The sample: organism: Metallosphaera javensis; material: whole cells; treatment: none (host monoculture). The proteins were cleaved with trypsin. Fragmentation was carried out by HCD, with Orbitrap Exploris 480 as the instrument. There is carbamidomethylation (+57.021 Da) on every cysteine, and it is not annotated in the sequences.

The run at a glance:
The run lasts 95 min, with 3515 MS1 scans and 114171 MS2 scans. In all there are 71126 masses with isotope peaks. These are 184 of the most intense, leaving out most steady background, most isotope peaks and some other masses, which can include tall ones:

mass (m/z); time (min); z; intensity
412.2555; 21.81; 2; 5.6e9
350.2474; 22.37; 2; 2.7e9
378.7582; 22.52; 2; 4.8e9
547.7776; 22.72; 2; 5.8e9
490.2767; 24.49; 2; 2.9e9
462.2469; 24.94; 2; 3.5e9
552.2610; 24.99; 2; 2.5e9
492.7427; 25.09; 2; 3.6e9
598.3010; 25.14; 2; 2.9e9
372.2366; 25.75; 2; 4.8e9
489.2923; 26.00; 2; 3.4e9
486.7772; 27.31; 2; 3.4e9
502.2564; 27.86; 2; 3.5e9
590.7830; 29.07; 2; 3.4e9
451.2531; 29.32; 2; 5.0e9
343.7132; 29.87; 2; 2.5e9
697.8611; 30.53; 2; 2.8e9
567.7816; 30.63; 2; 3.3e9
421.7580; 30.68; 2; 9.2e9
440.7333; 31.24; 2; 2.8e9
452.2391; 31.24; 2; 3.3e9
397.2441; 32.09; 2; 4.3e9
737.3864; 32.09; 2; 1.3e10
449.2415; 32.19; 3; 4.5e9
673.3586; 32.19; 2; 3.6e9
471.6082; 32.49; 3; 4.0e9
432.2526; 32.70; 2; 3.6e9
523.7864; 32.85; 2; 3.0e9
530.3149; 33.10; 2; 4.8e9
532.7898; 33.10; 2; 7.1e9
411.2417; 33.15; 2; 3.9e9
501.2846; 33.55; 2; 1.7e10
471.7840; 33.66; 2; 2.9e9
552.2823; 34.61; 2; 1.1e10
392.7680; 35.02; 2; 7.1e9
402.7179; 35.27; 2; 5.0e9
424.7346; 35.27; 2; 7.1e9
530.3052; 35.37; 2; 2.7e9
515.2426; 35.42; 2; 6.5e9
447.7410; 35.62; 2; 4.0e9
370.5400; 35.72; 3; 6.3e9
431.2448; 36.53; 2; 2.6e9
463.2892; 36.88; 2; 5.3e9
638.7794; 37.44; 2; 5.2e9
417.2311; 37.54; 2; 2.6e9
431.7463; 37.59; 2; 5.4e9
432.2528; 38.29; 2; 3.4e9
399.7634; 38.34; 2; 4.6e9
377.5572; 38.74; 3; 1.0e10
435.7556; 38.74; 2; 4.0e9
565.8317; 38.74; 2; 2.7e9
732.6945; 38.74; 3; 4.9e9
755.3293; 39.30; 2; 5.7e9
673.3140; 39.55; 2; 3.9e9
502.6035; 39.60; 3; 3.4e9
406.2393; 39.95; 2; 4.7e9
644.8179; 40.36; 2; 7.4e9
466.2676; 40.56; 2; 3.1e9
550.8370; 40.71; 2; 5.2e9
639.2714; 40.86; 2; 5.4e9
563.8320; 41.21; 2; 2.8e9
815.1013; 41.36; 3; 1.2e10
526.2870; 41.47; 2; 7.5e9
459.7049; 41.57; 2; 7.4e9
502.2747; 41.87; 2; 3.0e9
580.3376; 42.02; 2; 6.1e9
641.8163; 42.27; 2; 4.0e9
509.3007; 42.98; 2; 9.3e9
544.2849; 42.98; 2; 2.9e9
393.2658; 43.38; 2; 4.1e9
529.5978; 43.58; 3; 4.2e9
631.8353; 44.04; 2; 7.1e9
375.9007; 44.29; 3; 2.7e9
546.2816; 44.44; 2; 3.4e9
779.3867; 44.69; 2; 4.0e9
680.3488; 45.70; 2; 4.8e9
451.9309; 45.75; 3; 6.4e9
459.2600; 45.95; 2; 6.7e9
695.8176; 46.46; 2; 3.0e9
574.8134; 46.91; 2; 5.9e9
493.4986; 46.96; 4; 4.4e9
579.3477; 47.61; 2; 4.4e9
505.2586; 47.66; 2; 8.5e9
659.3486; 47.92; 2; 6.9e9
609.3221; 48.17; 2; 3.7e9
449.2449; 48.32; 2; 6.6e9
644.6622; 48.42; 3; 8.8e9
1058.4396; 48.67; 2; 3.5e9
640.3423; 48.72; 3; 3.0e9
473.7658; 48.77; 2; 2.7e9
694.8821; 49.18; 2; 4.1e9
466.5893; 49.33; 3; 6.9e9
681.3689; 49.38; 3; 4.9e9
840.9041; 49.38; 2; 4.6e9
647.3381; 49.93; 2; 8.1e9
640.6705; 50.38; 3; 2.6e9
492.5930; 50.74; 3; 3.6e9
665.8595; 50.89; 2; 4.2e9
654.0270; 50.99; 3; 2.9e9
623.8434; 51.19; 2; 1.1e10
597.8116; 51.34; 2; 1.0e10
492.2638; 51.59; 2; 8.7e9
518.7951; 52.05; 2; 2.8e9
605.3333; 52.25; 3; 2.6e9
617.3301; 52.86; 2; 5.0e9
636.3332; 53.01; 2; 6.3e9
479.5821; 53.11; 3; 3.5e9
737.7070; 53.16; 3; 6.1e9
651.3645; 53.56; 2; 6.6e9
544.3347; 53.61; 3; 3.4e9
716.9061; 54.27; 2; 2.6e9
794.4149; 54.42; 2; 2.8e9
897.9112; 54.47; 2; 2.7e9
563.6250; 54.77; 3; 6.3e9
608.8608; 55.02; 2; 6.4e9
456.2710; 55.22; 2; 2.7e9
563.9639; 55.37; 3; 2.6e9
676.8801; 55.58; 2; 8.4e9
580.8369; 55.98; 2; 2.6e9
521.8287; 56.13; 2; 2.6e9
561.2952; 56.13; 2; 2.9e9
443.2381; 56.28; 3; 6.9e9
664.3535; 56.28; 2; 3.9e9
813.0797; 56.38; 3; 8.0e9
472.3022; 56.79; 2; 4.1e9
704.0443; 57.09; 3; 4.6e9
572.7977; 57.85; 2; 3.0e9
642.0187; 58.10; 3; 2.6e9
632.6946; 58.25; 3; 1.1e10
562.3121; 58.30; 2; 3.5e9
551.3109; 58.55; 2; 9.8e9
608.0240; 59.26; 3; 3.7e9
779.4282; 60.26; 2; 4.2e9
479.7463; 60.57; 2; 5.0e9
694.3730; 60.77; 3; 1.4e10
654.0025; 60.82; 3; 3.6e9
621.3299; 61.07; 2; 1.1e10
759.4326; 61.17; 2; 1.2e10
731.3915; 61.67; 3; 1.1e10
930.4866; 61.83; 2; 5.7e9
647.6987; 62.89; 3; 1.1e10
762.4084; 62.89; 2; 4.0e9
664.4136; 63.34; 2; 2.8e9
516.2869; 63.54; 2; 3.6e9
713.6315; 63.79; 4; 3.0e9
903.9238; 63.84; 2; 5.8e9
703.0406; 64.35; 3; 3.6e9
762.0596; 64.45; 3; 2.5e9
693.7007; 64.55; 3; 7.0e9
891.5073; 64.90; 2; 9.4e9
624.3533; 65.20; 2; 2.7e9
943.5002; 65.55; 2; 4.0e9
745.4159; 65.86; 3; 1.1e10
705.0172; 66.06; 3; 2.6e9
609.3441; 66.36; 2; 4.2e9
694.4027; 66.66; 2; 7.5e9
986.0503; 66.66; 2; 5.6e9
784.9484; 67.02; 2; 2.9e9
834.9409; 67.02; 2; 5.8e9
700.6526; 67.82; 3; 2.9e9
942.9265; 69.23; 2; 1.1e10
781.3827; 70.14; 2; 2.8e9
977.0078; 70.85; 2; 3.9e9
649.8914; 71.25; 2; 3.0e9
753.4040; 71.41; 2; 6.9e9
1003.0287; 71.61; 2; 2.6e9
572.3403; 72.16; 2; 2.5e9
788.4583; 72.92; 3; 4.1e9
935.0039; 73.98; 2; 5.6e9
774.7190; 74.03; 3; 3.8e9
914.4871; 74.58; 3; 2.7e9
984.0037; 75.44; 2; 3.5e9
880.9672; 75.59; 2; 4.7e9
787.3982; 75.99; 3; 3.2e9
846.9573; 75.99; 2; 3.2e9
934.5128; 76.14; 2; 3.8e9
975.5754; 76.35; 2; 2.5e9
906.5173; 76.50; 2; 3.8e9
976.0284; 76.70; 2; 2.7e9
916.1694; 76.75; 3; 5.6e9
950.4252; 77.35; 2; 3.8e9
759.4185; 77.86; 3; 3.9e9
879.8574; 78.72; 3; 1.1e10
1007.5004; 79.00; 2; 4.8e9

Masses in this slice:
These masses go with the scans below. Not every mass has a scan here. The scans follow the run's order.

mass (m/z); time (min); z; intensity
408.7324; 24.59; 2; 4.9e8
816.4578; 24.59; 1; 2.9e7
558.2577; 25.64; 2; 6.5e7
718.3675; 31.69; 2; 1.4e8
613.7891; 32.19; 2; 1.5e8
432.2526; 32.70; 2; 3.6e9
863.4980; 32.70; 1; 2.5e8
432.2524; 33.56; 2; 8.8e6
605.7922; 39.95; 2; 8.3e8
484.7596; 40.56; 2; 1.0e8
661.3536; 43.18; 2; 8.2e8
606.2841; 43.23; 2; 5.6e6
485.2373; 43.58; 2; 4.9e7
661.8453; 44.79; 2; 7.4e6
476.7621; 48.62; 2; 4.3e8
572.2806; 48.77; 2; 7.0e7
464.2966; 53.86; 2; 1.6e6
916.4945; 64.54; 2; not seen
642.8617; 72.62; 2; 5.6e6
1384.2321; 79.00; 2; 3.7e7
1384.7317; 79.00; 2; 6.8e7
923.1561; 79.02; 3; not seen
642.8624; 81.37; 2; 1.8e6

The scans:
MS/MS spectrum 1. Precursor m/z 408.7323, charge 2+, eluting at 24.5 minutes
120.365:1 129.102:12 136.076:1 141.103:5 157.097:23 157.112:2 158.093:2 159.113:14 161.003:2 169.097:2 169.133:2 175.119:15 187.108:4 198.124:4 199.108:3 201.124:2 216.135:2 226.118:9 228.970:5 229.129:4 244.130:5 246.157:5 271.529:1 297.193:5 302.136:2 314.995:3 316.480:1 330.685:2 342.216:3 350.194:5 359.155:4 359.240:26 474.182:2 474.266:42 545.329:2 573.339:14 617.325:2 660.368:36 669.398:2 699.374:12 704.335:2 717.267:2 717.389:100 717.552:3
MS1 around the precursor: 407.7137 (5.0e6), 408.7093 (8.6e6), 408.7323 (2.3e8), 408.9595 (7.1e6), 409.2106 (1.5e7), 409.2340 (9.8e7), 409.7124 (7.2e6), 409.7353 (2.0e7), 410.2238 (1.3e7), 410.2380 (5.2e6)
Peptide call: VGSVDIAR - near certain
Peaks accounted for:
y7+ 717.389
y4+ 474.266
y6+ 660.368
y3+ 359.240
b2+ 157.097
y1+ 175.119
y5+ 573.339
internal SV-CO 159.113
a2+ 129.102
y7-H2O+ 699.374
b3-H2O+ 226.118
y7-H2O++ 350.194
b3+ 244.130
y2+ 246.157
internal SV 187.108
y2-NH3+ 229.129
internal GSVD 359.155
y3-NH3+ 342.216
a3+ 216.135
y1-NH3+ 158.093
internal SVD 302.136
internal SV-H2O 169.097
y6++ 330.685

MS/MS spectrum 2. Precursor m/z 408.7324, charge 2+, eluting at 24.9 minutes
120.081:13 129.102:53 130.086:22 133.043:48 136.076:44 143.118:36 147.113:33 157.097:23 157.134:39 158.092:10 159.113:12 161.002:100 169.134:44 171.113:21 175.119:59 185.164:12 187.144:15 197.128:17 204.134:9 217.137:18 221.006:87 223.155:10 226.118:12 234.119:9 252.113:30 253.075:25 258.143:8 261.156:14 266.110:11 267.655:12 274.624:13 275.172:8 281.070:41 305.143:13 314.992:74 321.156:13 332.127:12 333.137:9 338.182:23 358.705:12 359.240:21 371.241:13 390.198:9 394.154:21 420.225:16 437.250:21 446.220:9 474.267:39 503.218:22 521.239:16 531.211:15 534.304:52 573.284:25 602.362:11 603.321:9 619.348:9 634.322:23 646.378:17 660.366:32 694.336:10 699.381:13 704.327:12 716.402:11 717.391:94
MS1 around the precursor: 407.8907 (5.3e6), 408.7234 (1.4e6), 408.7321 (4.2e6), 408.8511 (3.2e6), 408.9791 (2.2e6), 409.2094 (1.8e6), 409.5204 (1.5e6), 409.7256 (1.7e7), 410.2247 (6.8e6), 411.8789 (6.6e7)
Same precursor as scan 1 and at about the same time. The peaks in common include that scan's b2+, y1+, y3+, y4+, y6+ and y7+.
Peptide call: VGSVDIAR - near certain
Peaks accounted for:
y7+ 717.391
y1+ 175.119
a2+ 129.102
y4+ 474.267
y6+ 660.366
b2+ 157.097
y3+ 359.240
y7-H2O+ 699.381
b3-H2O+ 226.118
y1-NH3+ 158.092

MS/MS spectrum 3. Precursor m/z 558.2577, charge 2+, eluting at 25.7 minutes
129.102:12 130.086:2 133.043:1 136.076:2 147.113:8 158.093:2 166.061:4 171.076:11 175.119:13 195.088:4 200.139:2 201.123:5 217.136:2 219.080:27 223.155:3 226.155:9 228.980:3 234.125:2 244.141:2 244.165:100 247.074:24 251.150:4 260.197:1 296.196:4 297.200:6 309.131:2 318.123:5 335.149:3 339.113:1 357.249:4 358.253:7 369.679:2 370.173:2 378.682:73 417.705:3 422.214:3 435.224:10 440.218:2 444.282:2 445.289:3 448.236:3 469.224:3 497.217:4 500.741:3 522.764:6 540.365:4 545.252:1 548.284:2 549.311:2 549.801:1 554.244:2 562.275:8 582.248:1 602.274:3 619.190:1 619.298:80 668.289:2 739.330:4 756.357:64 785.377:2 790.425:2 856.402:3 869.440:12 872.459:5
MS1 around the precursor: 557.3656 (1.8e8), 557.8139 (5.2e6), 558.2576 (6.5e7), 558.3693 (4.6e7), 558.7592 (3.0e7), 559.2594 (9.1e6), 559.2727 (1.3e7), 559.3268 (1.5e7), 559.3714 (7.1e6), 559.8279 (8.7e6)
Peptide call: DMIHGNICR - near certain
Peaks accounted for:
y5+ 619.298
y6++ 378.682
y6+ 756.357
a2+ 219.080
b2+ 247.074
y1+ 175.119
y7+ 869.440
y7++ 435.224
y4+ 562.275
y2-NH3+ 318.123
y6-NH3+ 739.330
b4+ 497.217
internal IH 251.150
internal HG 195.088
internal IH-CO 223.155
y2+ 335.149
y5-NH3+ 602.274
y8++ 500.741
y3+ 448.236
a4+ 469.224
internal IHGN 422.214
y1-NH3+ 158.093
internal HGN 309.131
y6-NH3++ 370.173
b5+ 554.244
imm. C(cam) 133.043
y4-NH3+ 545.252

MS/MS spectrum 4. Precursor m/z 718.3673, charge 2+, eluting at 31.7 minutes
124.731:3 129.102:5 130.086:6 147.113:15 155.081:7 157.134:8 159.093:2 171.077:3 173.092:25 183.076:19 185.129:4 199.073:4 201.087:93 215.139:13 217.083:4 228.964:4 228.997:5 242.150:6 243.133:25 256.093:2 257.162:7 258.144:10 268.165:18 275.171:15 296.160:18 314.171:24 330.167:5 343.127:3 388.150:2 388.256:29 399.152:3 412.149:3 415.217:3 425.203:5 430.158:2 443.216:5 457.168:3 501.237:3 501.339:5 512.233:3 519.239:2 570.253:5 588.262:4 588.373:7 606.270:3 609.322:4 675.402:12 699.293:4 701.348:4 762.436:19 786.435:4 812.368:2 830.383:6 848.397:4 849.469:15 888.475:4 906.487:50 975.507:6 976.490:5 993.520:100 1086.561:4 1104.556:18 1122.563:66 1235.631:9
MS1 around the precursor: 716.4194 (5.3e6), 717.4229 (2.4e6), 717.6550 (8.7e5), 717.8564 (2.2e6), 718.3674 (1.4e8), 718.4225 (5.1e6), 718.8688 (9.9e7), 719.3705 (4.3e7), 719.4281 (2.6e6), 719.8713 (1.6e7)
Peptide call: EAIESGSSSSILQK - near certain
Peaks accounted for:
y10+ 993.520
b2+ 201.087
y11+ 1122.563
y9+ 906.487
y3+ 388.256
a2+ 173.092
internal IE 243.133
b3+ 314.171
b2-H2O+ 183.076
y7+ 762.436
b3-H2O+ 296.160
y11-H2O+ 1104.556
y2+ 275.171
y8+ 849.469
y1+ 147.113
internal IE-CO 215.139
y6+ 675.402
y2-NH3+ 258.144
internal AI-CO 157.134
y5+ 588.373
y2-H2O+ 257.162
y10-H2O+ 975.507
y1-NH3+ 130.086
internal LQ 242.150
y10-NH3+ 976.490
y4+ 501.339
internal IES 330.167
y1-H2O+ 129.102
b4-H2O+ 425.203
b4+ 443.216
y12-H2O++ 609.322
internal ES 217.083
internal ES-H2O 199.073
internal AI 185.129
y9-H2O+ 888.475
a4+ 415.217
b5-H2O+ 512.233

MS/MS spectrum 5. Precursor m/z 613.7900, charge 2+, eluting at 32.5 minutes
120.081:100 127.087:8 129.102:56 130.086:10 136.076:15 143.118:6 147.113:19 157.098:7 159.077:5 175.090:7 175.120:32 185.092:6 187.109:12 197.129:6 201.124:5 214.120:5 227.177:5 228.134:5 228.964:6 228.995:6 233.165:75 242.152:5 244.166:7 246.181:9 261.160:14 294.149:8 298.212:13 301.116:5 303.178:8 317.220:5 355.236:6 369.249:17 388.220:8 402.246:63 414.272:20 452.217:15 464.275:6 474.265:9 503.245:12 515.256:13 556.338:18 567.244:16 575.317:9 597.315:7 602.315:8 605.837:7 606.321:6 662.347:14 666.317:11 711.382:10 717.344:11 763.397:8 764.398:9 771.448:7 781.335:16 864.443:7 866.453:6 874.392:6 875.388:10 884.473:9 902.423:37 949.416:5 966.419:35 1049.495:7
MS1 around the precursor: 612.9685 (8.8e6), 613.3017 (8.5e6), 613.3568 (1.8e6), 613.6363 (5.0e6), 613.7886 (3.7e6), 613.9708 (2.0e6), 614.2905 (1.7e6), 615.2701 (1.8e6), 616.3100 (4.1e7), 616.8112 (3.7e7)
Peptide call: LFGQDVDGTM(ox)K - very likely; else IFGQDVDGTM(ox)K - long shot
I/L variants: identical fragment masses.
Fragments explained for the leading candidate:
imm. F 120.081
a2+ 233.165
y1-H2O+ 129.102
y9-CH4SO+ 902.423
y9+ 966.419
y1+ 147.113
y5+ 567.244
y7+ 781.335
y4+ 452.217
b2+ 261.160
y5-CH4SO+ 503.245
y7-CH4SO+ 717.344
y6+ 666.317
y1-NH3+ 130.086
y6-CH4SO+ 602.315
y2+ 294.149
y4-CH4SO+ 388.220
y10-CH4SO+ 1049.495
internal GQD 301.116
Further peaks fit a co-eluting peptide: AMTVHGGYGVTTSTGLER [z=3] - y1+ 175.120, y4+ 474.265, y5+ 575.317, y6+ 662.347, y7+ 763.397, y8+ 864.443, b9+ 874.392

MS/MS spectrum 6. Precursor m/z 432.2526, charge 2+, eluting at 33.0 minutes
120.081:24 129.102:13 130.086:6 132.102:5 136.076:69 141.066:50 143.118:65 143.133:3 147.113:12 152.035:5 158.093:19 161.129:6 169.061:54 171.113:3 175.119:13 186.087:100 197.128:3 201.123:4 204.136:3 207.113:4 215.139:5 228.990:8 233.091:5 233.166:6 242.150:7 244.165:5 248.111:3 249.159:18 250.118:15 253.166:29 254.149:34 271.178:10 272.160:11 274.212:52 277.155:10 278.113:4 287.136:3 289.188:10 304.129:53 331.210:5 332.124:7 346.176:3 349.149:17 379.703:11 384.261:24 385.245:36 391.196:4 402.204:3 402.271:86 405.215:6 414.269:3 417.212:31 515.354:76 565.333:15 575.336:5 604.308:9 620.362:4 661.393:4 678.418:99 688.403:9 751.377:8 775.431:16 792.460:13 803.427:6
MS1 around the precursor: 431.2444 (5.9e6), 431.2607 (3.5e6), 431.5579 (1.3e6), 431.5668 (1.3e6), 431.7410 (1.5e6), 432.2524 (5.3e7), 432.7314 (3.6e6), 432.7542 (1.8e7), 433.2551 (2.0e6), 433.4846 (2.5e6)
Peptide call: ANYLQK(me)I - very likely
Peaks accounted for:
b2+ 186.087
y5+ 678.418
y3+ 402.271
y4+ 515.354
imm. Y 136.076
b2-NH3+ 169.061
y2+ 274.212
y3-NH3+ 385.245
y3-H2O+ 384.261
a2+ 158.093
internal YL-CO 249.159
b3+ 349.149
y6-NH3+ 775.431
internal NY-CO 250.118
y6+ 792.460
internal YL 277.155
internal QK(me) 271.178
b3-NH3+ 332.124
internal LQ 242.150
internal YLQ 405.215
y1+ 132.102
y5-NH3+ 661.393
internal NY 278.113
internal NYL 391.196

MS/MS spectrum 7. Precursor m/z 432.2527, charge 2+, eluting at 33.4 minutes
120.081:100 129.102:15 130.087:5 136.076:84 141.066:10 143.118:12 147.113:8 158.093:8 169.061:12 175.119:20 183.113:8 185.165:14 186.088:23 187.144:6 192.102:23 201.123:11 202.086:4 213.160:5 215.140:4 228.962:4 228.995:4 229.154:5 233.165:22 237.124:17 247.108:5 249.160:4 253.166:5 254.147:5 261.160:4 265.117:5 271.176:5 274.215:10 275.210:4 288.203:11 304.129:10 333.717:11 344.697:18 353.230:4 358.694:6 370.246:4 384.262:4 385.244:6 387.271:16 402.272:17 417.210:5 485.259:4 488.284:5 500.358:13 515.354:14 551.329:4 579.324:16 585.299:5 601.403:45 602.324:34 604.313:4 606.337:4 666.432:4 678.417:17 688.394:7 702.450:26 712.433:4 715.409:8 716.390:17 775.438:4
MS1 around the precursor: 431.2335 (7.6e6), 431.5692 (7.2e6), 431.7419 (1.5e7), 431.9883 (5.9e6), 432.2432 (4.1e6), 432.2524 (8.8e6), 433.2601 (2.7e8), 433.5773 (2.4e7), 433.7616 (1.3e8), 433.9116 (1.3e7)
The same precursor as scan 6 and at about the same time. Recurring here: scan 6's b2+, y2+, y3+, y4+ and y5+.
Peptide call: ANYLQK(me)I - very likely
Peaks accounted for:
imm. Y 136.076
b2+ 186.088
y5+ 678.417
y3+ 402.272
y4+ 515.354
b2-NH3+ 169.061
y2+ 274.215
a2+ 158.093
y3-NH3+ 385.244
y3-H2O+ 384.262
y6-NH3+ 775.438

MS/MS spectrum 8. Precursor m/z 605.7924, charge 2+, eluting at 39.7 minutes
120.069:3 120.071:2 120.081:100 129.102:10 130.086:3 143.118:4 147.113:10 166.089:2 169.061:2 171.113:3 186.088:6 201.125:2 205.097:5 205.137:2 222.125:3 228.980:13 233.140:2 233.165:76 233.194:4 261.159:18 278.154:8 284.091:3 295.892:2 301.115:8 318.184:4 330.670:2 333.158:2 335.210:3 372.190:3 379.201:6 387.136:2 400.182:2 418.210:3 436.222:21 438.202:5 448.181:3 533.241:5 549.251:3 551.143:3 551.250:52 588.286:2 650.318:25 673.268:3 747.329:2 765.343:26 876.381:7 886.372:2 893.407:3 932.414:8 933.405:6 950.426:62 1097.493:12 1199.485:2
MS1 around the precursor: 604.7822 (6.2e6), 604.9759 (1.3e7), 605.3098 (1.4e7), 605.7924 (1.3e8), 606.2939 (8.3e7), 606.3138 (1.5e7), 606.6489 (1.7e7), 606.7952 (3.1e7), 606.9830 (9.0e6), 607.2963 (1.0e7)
Against scan 5, this peptide measures about 16.00 Da lighter. Shared peaks include that scan's b2+ and y1+. Shifted by that mass: that scan's y2+ to 278.154, y4+ to 436.222, y5+ to 551.250, y6+ to 650.318, y7+ to 765.343.
Peptide call: LFGQDVDGTMK - very likely; else IFGQDVDGTMK - long shot
I/L variants: identical fragment masses.
Fragments explained for the leading candidate:
imm. F 120.081
a2+ 233.165
y9+ 950.426
y5+ 551.250
y7+ 765.343
y6+ 650.318
y4+ 436.222
b2+ 261.159
y10+ 1097.493
y1+ 147.113
y1-H2O+ 129.102
y2+ 278.154
y9-H2O+ 932.414
internal GQD 301.115
y8-NH3+ 876.381
internal GQ 186.088
y9-NH3+ 933.405
y3+ 379.201
y5-H2O+ 533.241
y8-H2O++ 438.202
internal FG 205.097
b3+ 318.184
y1-NH3+ 130.086
y10++ 549.251
y8+ 893.407
y4-H2O+ 418.210
internal FGQD 448.181
y7-H2O+ 747.329
internal GQDV 400.182
internal FGQ 333.158

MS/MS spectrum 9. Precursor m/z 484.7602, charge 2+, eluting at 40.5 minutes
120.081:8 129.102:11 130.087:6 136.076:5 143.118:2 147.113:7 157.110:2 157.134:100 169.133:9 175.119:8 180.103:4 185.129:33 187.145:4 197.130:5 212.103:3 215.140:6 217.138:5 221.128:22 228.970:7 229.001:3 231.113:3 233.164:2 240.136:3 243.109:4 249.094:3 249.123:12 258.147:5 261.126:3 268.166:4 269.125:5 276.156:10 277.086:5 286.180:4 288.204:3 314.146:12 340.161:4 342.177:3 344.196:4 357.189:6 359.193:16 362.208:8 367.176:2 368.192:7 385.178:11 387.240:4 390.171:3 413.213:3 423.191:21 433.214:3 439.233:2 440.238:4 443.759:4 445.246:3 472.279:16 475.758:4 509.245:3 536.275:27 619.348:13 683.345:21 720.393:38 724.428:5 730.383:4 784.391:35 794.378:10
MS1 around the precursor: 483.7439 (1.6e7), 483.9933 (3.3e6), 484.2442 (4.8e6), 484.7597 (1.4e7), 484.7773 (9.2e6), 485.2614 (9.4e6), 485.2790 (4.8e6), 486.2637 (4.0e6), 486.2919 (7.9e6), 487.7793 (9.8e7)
Peptide call: ALTFLM(ox)EK - near certain
Peaks accounted for:
a2+ 157.134
y6-CH4SO+ 720.393
y6+ 784.391
b2+ 185.129
y4+ 536.275
internal TF-CO 221.128
y5+ 683.345
y3+ 423.191
y3-CH4SO+ 359.193
y4-CH4SO+ 472.279
y5-CH4SO+ 619.348
internal TF 249.123
y1-H2O+ 129.102
y2+ 276.156
imm. F 120.081
internal LTF 362.208
y1+ 147.113
y1-NH3+ 130.087
internal LT 215.140
internal LT-H2O 197.130
internal M(ox)E 277.086
y2-H2O+ 258.147
internal LT-CO 187.145
internal LTF-H2O 344.196
parent-H2O++ 475.758
y7-H2O++ 440.238
b3-H2O+ 268.166
b3+ 286.180
internal TFLM(ox) 509.245
internal LM(ox) 261.126
internal LM(ox)E 390.171
y5++ 342.177
internal TF-H2O 231.113

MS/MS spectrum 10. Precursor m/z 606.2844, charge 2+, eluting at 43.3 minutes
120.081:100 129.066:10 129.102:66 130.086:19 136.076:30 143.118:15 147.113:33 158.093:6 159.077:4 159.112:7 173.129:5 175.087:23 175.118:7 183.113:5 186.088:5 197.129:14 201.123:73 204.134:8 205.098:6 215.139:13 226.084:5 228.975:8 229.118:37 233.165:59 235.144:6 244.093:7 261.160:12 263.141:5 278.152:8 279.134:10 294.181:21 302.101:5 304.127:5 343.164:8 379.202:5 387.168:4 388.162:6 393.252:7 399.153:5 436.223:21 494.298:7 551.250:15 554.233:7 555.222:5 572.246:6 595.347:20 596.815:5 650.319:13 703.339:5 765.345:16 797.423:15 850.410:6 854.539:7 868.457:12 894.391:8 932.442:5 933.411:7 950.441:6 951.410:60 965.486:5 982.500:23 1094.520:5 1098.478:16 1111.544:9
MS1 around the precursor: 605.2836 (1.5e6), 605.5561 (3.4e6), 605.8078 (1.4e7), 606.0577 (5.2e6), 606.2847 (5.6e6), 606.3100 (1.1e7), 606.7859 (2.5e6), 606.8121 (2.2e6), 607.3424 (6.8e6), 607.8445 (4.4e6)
Relative to scan 8, this peptide measures about 0.98 Da heavier. Shared peaks include that scan's b2+, y1+, y2+, y3+, y4+, y5+, y6+ and y7+. Shifted by that mass: scan 8's y8+ to 894.391, y9+ to 951.410, y10+ to 1098.478.
Peptide call: LFGQ(deam)DVDGTMK - very likely
Peaks accounted for:
imm. F 120.081
y1-H2O+ 129.102
y9+ 951.410
a2+ 233.165
y1+ 147.113
y4+ 436.223
y1-NH3+ 130.086
y10+ 1098.478
y7+ 765.345
y5+ 551.250
y6+ 650.319
b2+ 261.160
y2+ 278.152
y8+ 894.391
internal FG 205.098
y3+ 379.202
internal GQ(deam)D 302.101
internal GT 159.077

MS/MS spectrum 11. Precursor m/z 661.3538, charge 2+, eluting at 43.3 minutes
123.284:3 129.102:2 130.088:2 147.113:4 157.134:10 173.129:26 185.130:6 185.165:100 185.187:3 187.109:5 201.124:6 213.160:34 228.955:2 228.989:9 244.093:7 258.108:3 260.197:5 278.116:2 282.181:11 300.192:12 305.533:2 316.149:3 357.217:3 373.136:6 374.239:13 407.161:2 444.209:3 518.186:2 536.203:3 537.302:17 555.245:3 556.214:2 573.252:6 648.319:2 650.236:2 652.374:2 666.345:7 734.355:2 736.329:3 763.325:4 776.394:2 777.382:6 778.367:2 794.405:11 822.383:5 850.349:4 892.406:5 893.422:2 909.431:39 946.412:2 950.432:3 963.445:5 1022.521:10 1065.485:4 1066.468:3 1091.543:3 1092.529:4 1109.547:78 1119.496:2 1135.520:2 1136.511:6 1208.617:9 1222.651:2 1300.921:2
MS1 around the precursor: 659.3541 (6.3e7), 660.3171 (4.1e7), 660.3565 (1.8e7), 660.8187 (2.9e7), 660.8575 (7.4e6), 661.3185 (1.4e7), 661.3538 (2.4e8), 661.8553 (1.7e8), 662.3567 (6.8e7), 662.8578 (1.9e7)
Peptide call: IVSIDQEYNLK - near certain
Peaks accounted for:
a2+ 185.165
y9+ 1109.547
y7+ 909.431
b2+ 213.160
internal SI-CO 173.129
y4+ 537.302
y3+ 374.239
b3+ 300.192
b3-H2O+ 282.181
y6+ 794.405
y8+ 1022.521
y10+ 1208.617
internal DQ 244.093
y5+ 666.345
internal SI 201.124
internal DQE 373.136
y6-NH3+ 777.382
y7-NH3+ 892.406
y2+ 260.197
internal VS 187.109
y9-NH3+ 1092.529
y1+ 147.113
y3-NH3+ 357.217
y9-H2O+ 1091.543
internal SID 316.149
internal SIDQ 444.209
internal QE 258.108
y6-H2O+ 776.394
y1-H2O+ 129.102
internal YN 278.116
y1-NH3+ 130.088

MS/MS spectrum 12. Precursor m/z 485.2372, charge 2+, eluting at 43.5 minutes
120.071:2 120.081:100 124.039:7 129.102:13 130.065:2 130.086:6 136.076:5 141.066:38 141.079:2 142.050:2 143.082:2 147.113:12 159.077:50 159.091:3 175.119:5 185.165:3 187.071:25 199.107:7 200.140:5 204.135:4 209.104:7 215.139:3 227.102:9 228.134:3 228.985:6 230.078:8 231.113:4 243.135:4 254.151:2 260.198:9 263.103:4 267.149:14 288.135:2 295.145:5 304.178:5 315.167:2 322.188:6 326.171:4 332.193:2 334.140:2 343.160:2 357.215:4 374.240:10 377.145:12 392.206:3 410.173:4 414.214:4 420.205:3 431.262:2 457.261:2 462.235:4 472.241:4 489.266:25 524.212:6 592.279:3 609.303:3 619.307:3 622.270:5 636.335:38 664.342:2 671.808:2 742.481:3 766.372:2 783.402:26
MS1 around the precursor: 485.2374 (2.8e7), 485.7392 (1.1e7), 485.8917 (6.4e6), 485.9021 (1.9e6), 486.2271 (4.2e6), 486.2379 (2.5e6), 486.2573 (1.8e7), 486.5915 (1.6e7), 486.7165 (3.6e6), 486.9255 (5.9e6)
Peptide call: GEFFDNLK - near certain
Peaks accounted for:
imm. F 120.081
a2+ 159.077
y5+ 636.335
y6+ 783.402
b2+ 187.071
y4+ 489.266
internal FF-CO 267.149
y1-H2O+ 129.102
internal FDN 377.145
y1+ 147.113
y3+ 374.240
y2+ 260.198
internal DN 230.078
y1-NH3+ 130.086
internal FFDN 524.212
internal FF 295.145
internal NL-CO 200.140
y4-NH3+ 472.241
internal FFD 410.173
internal FD 263.103
y3-NH3+ 357.215
y5-NH3+ 619.307
y6++ 392.206
internal NL 228.134
b3+ 334.140
internal DNL 343.160
y6-NH3+ 766.372

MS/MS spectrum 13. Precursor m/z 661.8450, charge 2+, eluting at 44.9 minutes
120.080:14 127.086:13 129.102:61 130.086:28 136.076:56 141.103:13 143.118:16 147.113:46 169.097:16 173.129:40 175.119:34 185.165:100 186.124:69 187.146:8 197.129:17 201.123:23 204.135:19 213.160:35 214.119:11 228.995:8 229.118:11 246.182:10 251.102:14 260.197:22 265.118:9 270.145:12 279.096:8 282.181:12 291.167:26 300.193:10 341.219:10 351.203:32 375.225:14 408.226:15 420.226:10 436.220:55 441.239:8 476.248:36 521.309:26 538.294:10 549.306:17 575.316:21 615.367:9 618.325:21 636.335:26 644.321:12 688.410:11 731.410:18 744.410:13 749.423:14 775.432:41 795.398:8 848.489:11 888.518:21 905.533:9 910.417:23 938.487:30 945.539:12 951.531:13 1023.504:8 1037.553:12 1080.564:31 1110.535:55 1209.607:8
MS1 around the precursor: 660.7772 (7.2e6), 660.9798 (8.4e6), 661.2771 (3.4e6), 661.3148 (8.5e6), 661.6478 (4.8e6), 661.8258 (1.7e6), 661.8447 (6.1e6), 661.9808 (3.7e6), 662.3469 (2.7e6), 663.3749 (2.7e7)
Compared with scan 11, this peptide measures about 0.98 Da heavier. The peaks in common include that scan's b2+, b3+, y1+ and y2+. Shifted by that mass: that scan's y3+ to 375.225, y4+ to 538.294, y6+ to 795.398, y7+ to 910.417, y8+ to 1023.504.
Peptide call: IVSIDQEYN(deam)LK - near certain
Peaks accounted for:
a2+ 185.165
y1-H2O+ 129.102
imm. Y 136.076
y9+ 1110.535
y1+ 147.113
b2+ 213.160
y1-NH3+ 130.086
y7+ 910.417
y2+ 260.197
y3+ 375.225
b3-H2O+ 282.181
b3+ 300.193
y4+ 538.294
y10+ 1209.607
y8+ 1023.504
y6+ 795.398

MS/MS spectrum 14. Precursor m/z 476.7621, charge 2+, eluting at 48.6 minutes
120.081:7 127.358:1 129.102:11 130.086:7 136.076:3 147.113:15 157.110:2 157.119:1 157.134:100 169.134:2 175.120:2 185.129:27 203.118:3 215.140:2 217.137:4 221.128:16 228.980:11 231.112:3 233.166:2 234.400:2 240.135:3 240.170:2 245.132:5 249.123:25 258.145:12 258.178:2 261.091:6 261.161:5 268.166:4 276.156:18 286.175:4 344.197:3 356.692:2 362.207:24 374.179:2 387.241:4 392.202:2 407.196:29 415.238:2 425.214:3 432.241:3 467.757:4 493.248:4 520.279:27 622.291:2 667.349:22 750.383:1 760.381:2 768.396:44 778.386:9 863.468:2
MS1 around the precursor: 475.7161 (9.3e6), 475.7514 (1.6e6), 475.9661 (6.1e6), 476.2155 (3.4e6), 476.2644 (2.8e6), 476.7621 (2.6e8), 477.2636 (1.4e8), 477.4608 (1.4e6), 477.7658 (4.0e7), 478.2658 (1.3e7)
Relative to scan 9, this peptide measures about 16.00 Da lighter. Recurring here: that scan's b2+, b3+, y1+ and y2+. Moved by the same mass: that scan's y3+ to 407.196, y4+ to 520.279, y5+ to 667.349, y6+ to 768.396.
Peptide call: ALTFLMEK - near certain
Peaks accounted for:
a2+ 157.134
y6+ 768.396
y3+ 407.196
b2+ 185.129
y4+ 520.279
internal TF 249.123
internal LTF 362.207
y5+ 667.349
y2+ 276.156
internal TF-CO 221.128
y1+ 147.113
y2-H2O+ 258.145
y1-H2O+ 129.102
y1-NH3+ 130.086
imm. F 120.081
internal ME 261.091
internal LM 245.132
internal FL 261.161
b3-H2O+ 268.166
parent-H2O++ 467.757
internal TFLM 493.248
internal LM-CO 217.137
b3+ 286.175
y7-H2O++ 432.241
internal TF-H2O 231.112
internal LTF-H2O 344.197
y7-H2O+ 863.468
internal LT 215.140
internal FLM 392.202
internal FL-CO 233.166
b4-H2O+ 415.238
y6-H2O+ 750.383

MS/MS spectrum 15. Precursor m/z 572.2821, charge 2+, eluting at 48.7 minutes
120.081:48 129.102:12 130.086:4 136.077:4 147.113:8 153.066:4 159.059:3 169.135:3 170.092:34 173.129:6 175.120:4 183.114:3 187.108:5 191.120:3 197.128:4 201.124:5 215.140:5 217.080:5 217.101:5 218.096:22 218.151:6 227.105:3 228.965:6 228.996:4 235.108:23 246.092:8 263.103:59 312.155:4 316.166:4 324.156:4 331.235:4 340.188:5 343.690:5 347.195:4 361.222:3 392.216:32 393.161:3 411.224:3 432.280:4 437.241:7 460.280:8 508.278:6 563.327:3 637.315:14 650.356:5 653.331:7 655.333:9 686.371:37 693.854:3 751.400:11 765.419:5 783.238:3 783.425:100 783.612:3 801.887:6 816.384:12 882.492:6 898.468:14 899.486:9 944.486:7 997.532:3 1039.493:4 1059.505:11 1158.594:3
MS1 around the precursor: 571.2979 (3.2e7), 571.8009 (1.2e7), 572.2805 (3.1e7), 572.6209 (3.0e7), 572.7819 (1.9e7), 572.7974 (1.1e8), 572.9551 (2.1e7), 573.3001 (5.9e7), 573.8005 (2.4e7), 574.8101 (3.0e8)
Peptide call: NMFTSMTLAK - near certain
Peaks accounted for:
imm. F 120.081
a2+ 218.096
y8+ 898.468
y1-H2O+ 129.102
y7+ 751.400
y1+ 147.113
b2+ 246.092
y2+ 218.151
y6+ 650.356
y2-NH3+ 201.124
y3+ 331.235
y1-NH3+ 130.086
y4+ 432.280
b3+ 393.161
y5+ 563.327
Further peaks fit a co-eluting peptide: FDVPPELAEK [z=2] - b2+ 263.103, y3+ 347.195, y4+ 460.280, y6+ 686.371, y7+ 783.425, y8+ 882.492

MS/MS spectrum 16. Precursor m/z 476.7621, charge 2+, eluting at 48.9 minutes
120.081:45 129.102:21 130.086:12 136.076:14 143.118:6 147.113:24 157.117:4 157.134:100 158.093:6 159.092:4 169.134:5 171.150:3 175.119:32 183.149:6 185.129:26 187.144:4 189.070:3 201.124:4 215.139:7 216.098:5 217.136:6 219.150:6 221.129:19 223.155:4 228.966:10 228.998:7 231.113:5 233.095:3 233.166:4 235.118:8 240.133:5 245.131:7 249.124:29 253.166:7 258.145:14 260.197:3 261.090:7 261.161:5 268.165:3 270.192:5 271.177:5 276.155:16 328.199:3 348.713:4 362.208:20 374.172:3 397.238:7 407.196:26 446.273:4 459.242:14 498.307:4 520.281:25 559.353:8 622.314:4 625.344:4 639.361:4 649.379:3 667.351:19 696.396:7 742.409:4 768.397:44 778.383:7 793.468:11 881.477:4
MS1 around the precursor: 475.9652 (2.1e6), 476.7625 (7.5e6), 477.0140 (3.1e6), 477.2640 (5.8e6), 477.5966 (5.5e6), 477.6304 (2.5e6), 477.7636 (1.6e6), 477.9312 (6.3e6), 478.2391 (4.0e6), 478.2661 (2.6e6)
The same precursor as scan 14 and at about the same time. Shared peaks include scan 14's b2+, y1+, y2+, y3+, y4+, y5+ and y6+.
Peptide call: ALTFLMEK - near certain
Peaks accounted for:
a2+ 157.134
imm. F 120.081
y6+ 768.397
internal TF 249.124
y3+ 407.196
b2+ 185.129
y4+ 520.281
y1+ 147.113
y1-H2O+ 129.102
internal LTF 362.208
internal TF-CO 221.129
y5+ 667.351
y2+ 276.155
y2-H2O+ 258.145
y1-NH3+ 130.086
internal LT 215.139
internal LM 245.131
internal ME 261.090
internal LM-CO 217.136
internal FL 261.161
internal TF-H2O 231.113
internal LT-CO 187.144
internal FL-CO 233.166
y7+ 881.477
internal LME 374.172
internal ME-CO 233.095
b3-H2O+ 268.165

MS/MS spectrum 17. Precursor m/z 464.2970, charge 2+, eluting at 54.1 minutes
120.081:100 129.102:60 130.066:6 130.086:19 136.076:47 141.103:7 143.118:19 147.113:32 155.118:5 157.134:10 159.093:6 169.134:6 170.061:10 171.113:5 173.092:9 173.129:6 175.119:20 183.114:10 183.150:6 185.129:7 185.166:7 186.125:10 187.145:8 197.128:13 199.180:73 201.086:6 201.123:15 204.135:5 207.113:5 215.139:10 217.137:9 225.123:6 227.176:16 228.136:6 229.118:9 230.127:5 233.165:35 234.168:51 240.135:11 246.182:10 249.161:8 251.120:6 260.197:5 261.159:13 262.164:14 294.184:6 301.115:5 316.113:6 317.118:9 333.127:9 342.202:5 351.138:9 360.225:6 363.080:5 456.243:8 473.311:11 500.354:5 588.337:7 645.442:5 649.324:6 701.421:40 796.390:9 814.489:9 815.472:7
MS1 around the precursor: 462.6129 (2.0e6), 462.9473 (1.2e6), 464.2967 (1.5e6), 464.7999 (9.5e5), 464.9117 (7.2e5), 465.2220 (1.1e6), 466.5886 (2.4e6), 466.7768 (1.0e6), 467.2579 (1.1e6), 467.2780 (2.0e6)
Peptide call: LILDLNVK - near certain
Peaks accounted for:
a2+ 199.180
y1-H2O+ 129.102
y6+ 701.421
y1+ 147.113
y1-NH3+ 130.086
b2+ 227.176
y4+ 473.311
y2+ 246.182
internal LDLN 456.243
y5+ 588.337
y3+ 360.225
internal ILD 342.202

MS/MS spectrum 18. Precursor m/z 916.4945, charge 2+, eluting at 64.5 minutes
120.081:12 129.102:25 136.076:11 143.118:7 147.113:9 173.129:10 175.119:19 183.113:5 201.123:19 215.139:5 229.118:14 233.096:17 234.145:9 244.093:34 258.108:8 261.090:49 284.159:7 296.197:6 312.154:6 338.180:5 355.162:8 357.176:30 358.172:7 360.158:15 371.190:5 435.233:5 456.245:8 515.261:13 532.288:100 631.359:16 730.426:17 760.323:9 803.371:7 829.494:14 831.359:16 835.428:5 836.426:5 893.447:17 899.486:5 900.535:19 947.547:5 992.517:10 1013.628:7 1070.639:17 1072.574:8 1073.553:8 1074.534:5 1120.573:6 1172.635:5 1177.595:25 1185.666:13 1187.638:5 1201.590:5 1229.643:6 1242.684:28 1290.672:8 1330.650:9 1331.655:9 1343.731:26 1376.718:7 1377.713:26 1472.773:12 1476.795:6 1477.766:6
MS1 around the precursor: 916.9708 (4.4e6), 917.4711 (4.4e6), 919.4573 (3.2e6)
Peptide call: KIGNISMDDVIEVAISK - toss-up; else ISSAVAICHLDYKARK - long shot
More than one sequence is compatible with the scan.
Fragments explained for the leading candidate:
y1-H2O+ 129.102
y1+ 147.113
y2+ 234.145
y11-H2O+ 1201.590

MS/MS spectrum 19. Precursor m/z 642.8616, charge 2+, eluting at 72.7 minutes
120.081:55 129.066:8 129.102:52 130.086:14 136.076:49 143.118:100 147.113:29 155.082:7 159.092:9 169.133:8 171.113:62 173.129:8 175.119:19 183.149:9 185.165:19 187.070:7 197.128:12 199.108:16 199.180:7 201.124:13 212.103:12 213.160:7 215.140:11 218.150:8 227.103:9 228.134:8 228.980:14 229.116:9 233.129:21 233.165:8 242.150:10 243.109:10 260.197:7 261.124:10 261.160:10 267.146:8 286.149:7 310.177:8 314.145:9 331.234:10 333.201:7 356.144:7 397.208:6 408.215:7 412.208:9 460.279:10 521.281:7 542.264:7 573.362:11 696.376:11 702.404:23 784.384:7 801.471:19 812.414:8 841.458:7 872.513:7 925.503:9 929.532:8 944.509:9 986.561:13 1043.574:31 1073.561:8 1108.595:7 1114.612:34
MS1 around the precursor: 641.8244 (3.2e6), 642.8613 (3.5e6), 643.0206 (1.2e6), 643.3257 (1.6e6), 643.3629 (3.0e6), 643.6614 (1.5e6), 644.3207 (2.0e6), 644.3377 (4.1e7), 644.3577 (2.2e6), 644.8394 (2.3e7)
Peptide call: AVAGGGAVEIEIAK - near certain
Peaks accounted for:
a2+ 143.118
b2+ 171.113
y1-H2O+ 129.102
y12+ 1114.612
y11+ 1043.574
y1+ 147.113
y6+ 702.404
y7+ 801.471
y1-NH3+ 130.086
y2-NH3+ 201.124
y10+ 986.561
y5+ 573.362
y4+ 460.279
internal AGGG 243.109
b3+ 242.150
y3+ 331.234
y2+ 218.150
y9+ 929.532
internal VAG 228.134
internal AG 129.066
y8+ 872.513

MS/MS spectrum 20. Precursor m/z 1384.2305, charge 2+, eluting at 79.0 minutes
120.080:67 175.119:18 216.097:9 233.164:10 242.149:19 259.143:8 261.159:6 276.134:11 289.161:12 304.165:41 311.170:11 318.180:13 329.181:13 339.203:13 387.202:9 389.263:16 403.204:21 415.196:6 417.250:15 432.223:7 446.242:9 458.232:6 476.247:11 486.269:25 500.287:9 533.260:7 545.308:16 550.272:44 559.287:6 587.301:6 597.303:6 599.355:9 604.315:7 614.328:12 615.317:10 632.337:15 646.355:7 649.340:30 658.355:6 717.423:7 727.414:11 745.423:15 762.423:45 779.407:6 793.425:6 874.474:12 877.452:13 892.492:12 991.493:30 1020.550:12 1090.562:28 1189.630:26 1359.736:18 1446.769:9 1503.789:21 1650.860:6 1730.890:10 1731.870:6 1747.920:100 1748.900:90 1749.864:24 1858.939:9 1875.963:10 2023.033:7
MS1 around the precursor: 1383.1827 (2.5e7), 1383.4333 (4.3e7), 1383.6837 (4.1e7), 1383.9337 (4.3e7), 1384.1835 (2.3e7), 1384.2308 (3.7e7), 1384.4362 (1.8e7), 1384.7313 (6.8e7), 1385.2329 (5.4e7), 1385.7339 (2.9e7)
Peptide call: VGFIQSLFQPFGSGIVVNDIVFNNR - near certain
Peaks accounted for:
y16+ 1747.920
imm. F 120.080
y6+ 762.423
y4+ 550.272
b3+ 304.165
y5+ 649.340
y8+ 991.493
y9+ 1090.562
y10+ 1189.630
internal LFQP 486.269
y14+ 1503.789
y3+ 403.204
internal IQ 242.149
y12+ 1359.736
y1+ 175.119
b5+ 545.308
b4+ 417.250
b7+ 745.423
b6+ 632.337
internal IQS 329.181
y7+ 877.452
internal GFI 318.180
b8+ 892.492
y2+ 289.161
b6-H2O+ 614.328
b9+ 1020.550
internal IQS-H2O 311.170
internal FIQS 476.247
b7-H2O+ 727.414
internal FQ 276.134
y17+ 1875.963
b6-NH3+ 615.317
y16-NH3+ 1730.890
internal FI-CO 233.164
y13+ 1446.769
y17-NH3+ 1858.939
internal QS 216.097
internal GFIQ 446.242
a7+ 717.423
y18+ 2023.033
y15+ 1650.860
internal FI 261.159
internal PFGSGI 559.287

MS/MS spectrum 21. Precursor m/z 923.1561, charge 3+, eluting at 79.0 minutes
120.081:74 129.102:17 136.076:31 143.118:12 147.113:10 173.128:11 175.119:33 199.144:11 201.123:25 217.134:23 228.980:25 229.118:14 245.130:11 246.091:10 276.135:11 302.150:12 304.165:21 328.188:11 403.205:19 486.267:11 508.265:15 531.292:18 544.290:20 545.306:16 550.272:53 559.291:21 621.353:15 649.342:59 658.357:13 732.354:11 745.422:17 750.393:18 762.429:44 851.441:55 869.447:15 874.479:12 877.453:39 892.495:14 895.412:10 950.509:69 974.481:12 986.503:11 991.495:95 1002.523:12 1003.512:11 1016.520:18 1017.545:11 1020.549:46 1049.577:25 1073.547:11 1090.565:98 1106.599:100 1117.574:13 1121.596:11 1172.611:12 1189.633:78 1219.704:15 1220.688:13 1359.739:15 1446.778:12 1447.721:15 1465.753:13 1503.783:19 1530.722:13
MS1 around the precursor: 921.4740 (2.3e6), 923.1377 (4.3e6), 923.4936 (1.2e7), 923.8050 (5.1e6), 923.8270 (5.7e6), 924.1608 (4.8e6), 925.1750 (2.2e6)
The same neutral mass as scan 20, at another charge and at about the same time. Shared peaks include scan 20's y6+, y7+, y8+, y9+, y10+, y12+, y13+ and y14+.
Peptide call: VGFIQSLFQPFGSGIVVNDIVFNNR - near certain
Peaks accounted for:
y9+ 1090.565
y8+ 991.495
y10+ 1189.633
imm. F 120.081
y5+ 649.342
y4+ 550.272
b9+ 1020.549
y6+ 762.429
y7+ 877.453
y1+ 175.119
internal SL 201.123
internal PF-CO 217.134
b3+ 304.165
internal PFGSGI 559.291
y3+ 403.205
y14+ 1503.783
b7+ 745.422
a2+ 129.102
b5+ 545.306
y12+ 1359.739
b14-H2O+ 1447.721
internal DI 229.118
b8+ 892.495
b14+ 1465.753
y8-NH3+ 974.481
y10-NH3+ 1172.611
y13+ 1446.778
b8-H2O+ 874.479
internal PFG 302.150
internal PF 245.130
internal SL-CO 173.128
internal DIV 328.188
y9-NH3+ 1073.547
b9-NH3+ 1003.512
internal VV 199.144
internal FQ 276.135

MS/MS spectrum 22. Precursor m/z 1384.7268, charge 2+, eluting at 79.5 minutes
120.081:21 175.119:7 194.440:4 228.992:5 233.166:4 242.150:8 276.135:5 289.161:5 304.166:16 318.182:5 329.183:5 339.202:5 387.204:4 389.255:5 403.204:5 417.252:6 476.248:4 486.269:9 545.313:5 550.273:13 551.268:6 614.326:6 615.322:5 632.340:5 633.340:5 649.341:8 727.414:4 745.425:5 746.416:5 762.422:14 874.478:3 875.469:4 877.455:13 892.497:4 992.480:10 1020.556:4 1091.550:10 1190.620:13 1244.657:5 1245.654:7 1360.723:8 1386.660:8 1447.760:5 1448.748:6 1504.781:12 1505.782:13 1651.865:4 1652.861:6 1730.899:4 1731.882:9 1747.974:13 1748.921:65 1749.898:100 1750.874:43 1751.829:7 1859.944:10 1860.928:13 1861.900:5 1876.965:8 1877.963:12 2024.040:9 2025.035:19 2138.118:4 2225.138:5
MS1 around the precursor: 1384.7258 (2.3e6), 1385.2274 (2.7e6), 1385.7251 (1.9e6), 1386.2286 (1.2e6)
Compared with scan 21, the neutral mass is about 0.99 Da heavier. Recurring here: scan 21's b8+, b9+, y1+, y3+, y4+, y5+, y6+ and y7+. Moved by the same mass: that scan's y8+ to 992.480, y9+ to 1091.550, y10+ to 1190.620, y12+ to 1360.723, y13+ to 1447.760.
Peptide call: VGFIQSLFQPFGSGIVVN(deam)DIVFNNR - near certain
Peaks accounted for:
y16+ 1748.921
imm. F 120.081
y18+ isotope 2025.035
b3+ 304.166
y6+ 762.422
y4+ 550.273
y14+ isotope 1505.782
y10+ 1190.620
y7+ 877.455
y17+ isotope 1877.963
y14+ 1504.781
y17-NH3+ 1859.944
y8+ 992.480
y9+ 1091.550
internal LFQP 486.269
y18+ 2024.040
y16-NH3+ 1731.882
y12+ 1360.723
internal IQ 242.150
y17+ 1876.965
y5+ 649.341
y1+ 175.119
y15+ isotope 1652.861
b4+ 417.252
b6-H2O+ 614.326
b14-NH3+ 1448.748
y3+ 403.204
b6-NH3+ 615.322
a4+ 389.255
b7+ 745.425
internal FQ 276.135
internal GFI 318.182
internal IQS 329.183
y13+ 1447.760
y2+ 289.161
b5+ 545.313
b6+ 632.340
b7-H2O+ 727.414
b8-NH3+ 875.469
b8+ 892.497
y15+ 1651.865
internal FIQS 476.248
y16-H2O+ 1730.899
b9+ 1020.556
b8-H2O+ 874.478

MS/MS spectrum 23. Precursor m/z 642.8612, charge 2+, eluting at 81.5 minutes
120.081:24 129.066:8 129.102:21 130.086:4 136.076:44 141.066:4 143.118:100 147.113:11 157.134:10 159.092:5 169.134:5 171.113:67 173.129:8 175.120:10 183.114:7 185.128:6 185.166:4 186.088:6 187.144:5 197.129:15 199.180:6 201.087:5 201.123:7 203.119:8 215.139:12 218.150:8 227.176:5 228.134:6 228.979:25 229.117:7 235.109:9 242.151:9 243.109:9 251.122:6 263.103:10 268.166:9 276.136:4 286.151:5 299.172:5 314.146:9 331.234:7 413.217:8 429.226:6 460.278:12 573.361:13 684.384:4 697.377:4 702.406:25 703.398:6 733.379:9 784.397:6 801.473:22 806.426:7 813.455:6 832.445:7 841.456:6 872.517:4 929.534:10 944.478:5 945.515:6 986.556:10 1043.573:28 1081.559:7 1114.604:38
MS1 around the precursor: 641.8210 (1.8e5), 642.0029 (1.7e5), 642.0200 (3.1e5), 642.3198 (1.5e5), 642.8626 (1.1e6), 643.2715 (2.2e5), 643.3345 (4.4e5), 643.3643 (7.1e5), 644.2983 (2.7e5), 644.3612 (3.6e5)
Same precursor as scan 19, but 9 min later. Shared peaks include that scan's y5+, y6+, y7+, y8+, y9+, y10+, y11+ and y12+.
Peptide call: AVAGGGAVEIEIAK - near certain
Peaks accounted for:
a2+ 143.118
b2+ 171.113
y12+ 1114.604
y11+ 1043.573
y6+ 702.406
y7+ 801.473
y1-H2O+ 129.102
y5+ 573.361
y4+ 460.278
y1+ 147.113
y9+ 929.534
y10+ 986.556
internal IA-CO 157.134
b3+ 242.151
internal AGGG 243.109
internal AG 129.066
y2+ 218.150
b6+ 413.217
y3+ 331.234
y2-NH3+ 201.123
internal VE 229.117
internal IA 185.128
internal VAG 228.134
internal AGG 186.088
b4+ 299.172
y1-NH3+ 130.086
y8+ 872.517

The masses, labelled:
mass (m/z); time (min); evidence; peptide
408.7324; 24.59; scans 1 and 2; VGSVDIAR
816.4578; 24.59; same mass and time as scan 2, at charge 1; VGSVDIAR
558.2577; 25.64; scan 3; DMIHGNICR
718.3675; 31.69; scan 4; EAIESGSSSSILQK
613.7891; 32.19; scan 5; LFGQDVDGTM(ox)K
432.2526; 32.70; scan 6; ANYLQK(me)I
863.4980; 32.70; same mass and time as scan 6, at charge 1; ANYLQK(me)I
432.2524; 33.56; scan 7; ANYLQK(me)I
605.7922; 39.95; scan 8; LFGQDVDGTMK
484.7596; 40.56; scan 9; ALTFLM(ox)EK
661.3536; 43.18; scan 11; IVSIDQEYNLK
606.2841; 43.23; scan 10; LFGQ(deam)DVDGTMK
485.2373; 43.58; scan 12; GEFFDNLK
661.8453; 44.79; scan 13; IVSIDQEYN(deam)LK
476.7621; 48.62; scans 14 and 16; ALTFLMEK
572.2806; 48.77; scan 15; NMFTSMTLAK
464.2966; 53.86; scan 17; LILDLNVK
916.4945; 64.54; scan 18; KIGNISMDDVIEVAISK (uncertain)
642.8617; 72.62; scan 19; AVAGGGAVEIEIAK
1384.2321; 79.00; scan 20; VGFIQSLFQPFGSGIVVNDIVFNNR
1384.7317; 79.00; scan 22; VGFIQSLFQPFGSGIVVN(deam)DIVFNNR
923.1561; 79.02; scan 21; VGFIQSLFQPFGSGIVVNDIVFNNR
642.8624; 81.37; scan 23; AVAGGGAVEIEIAK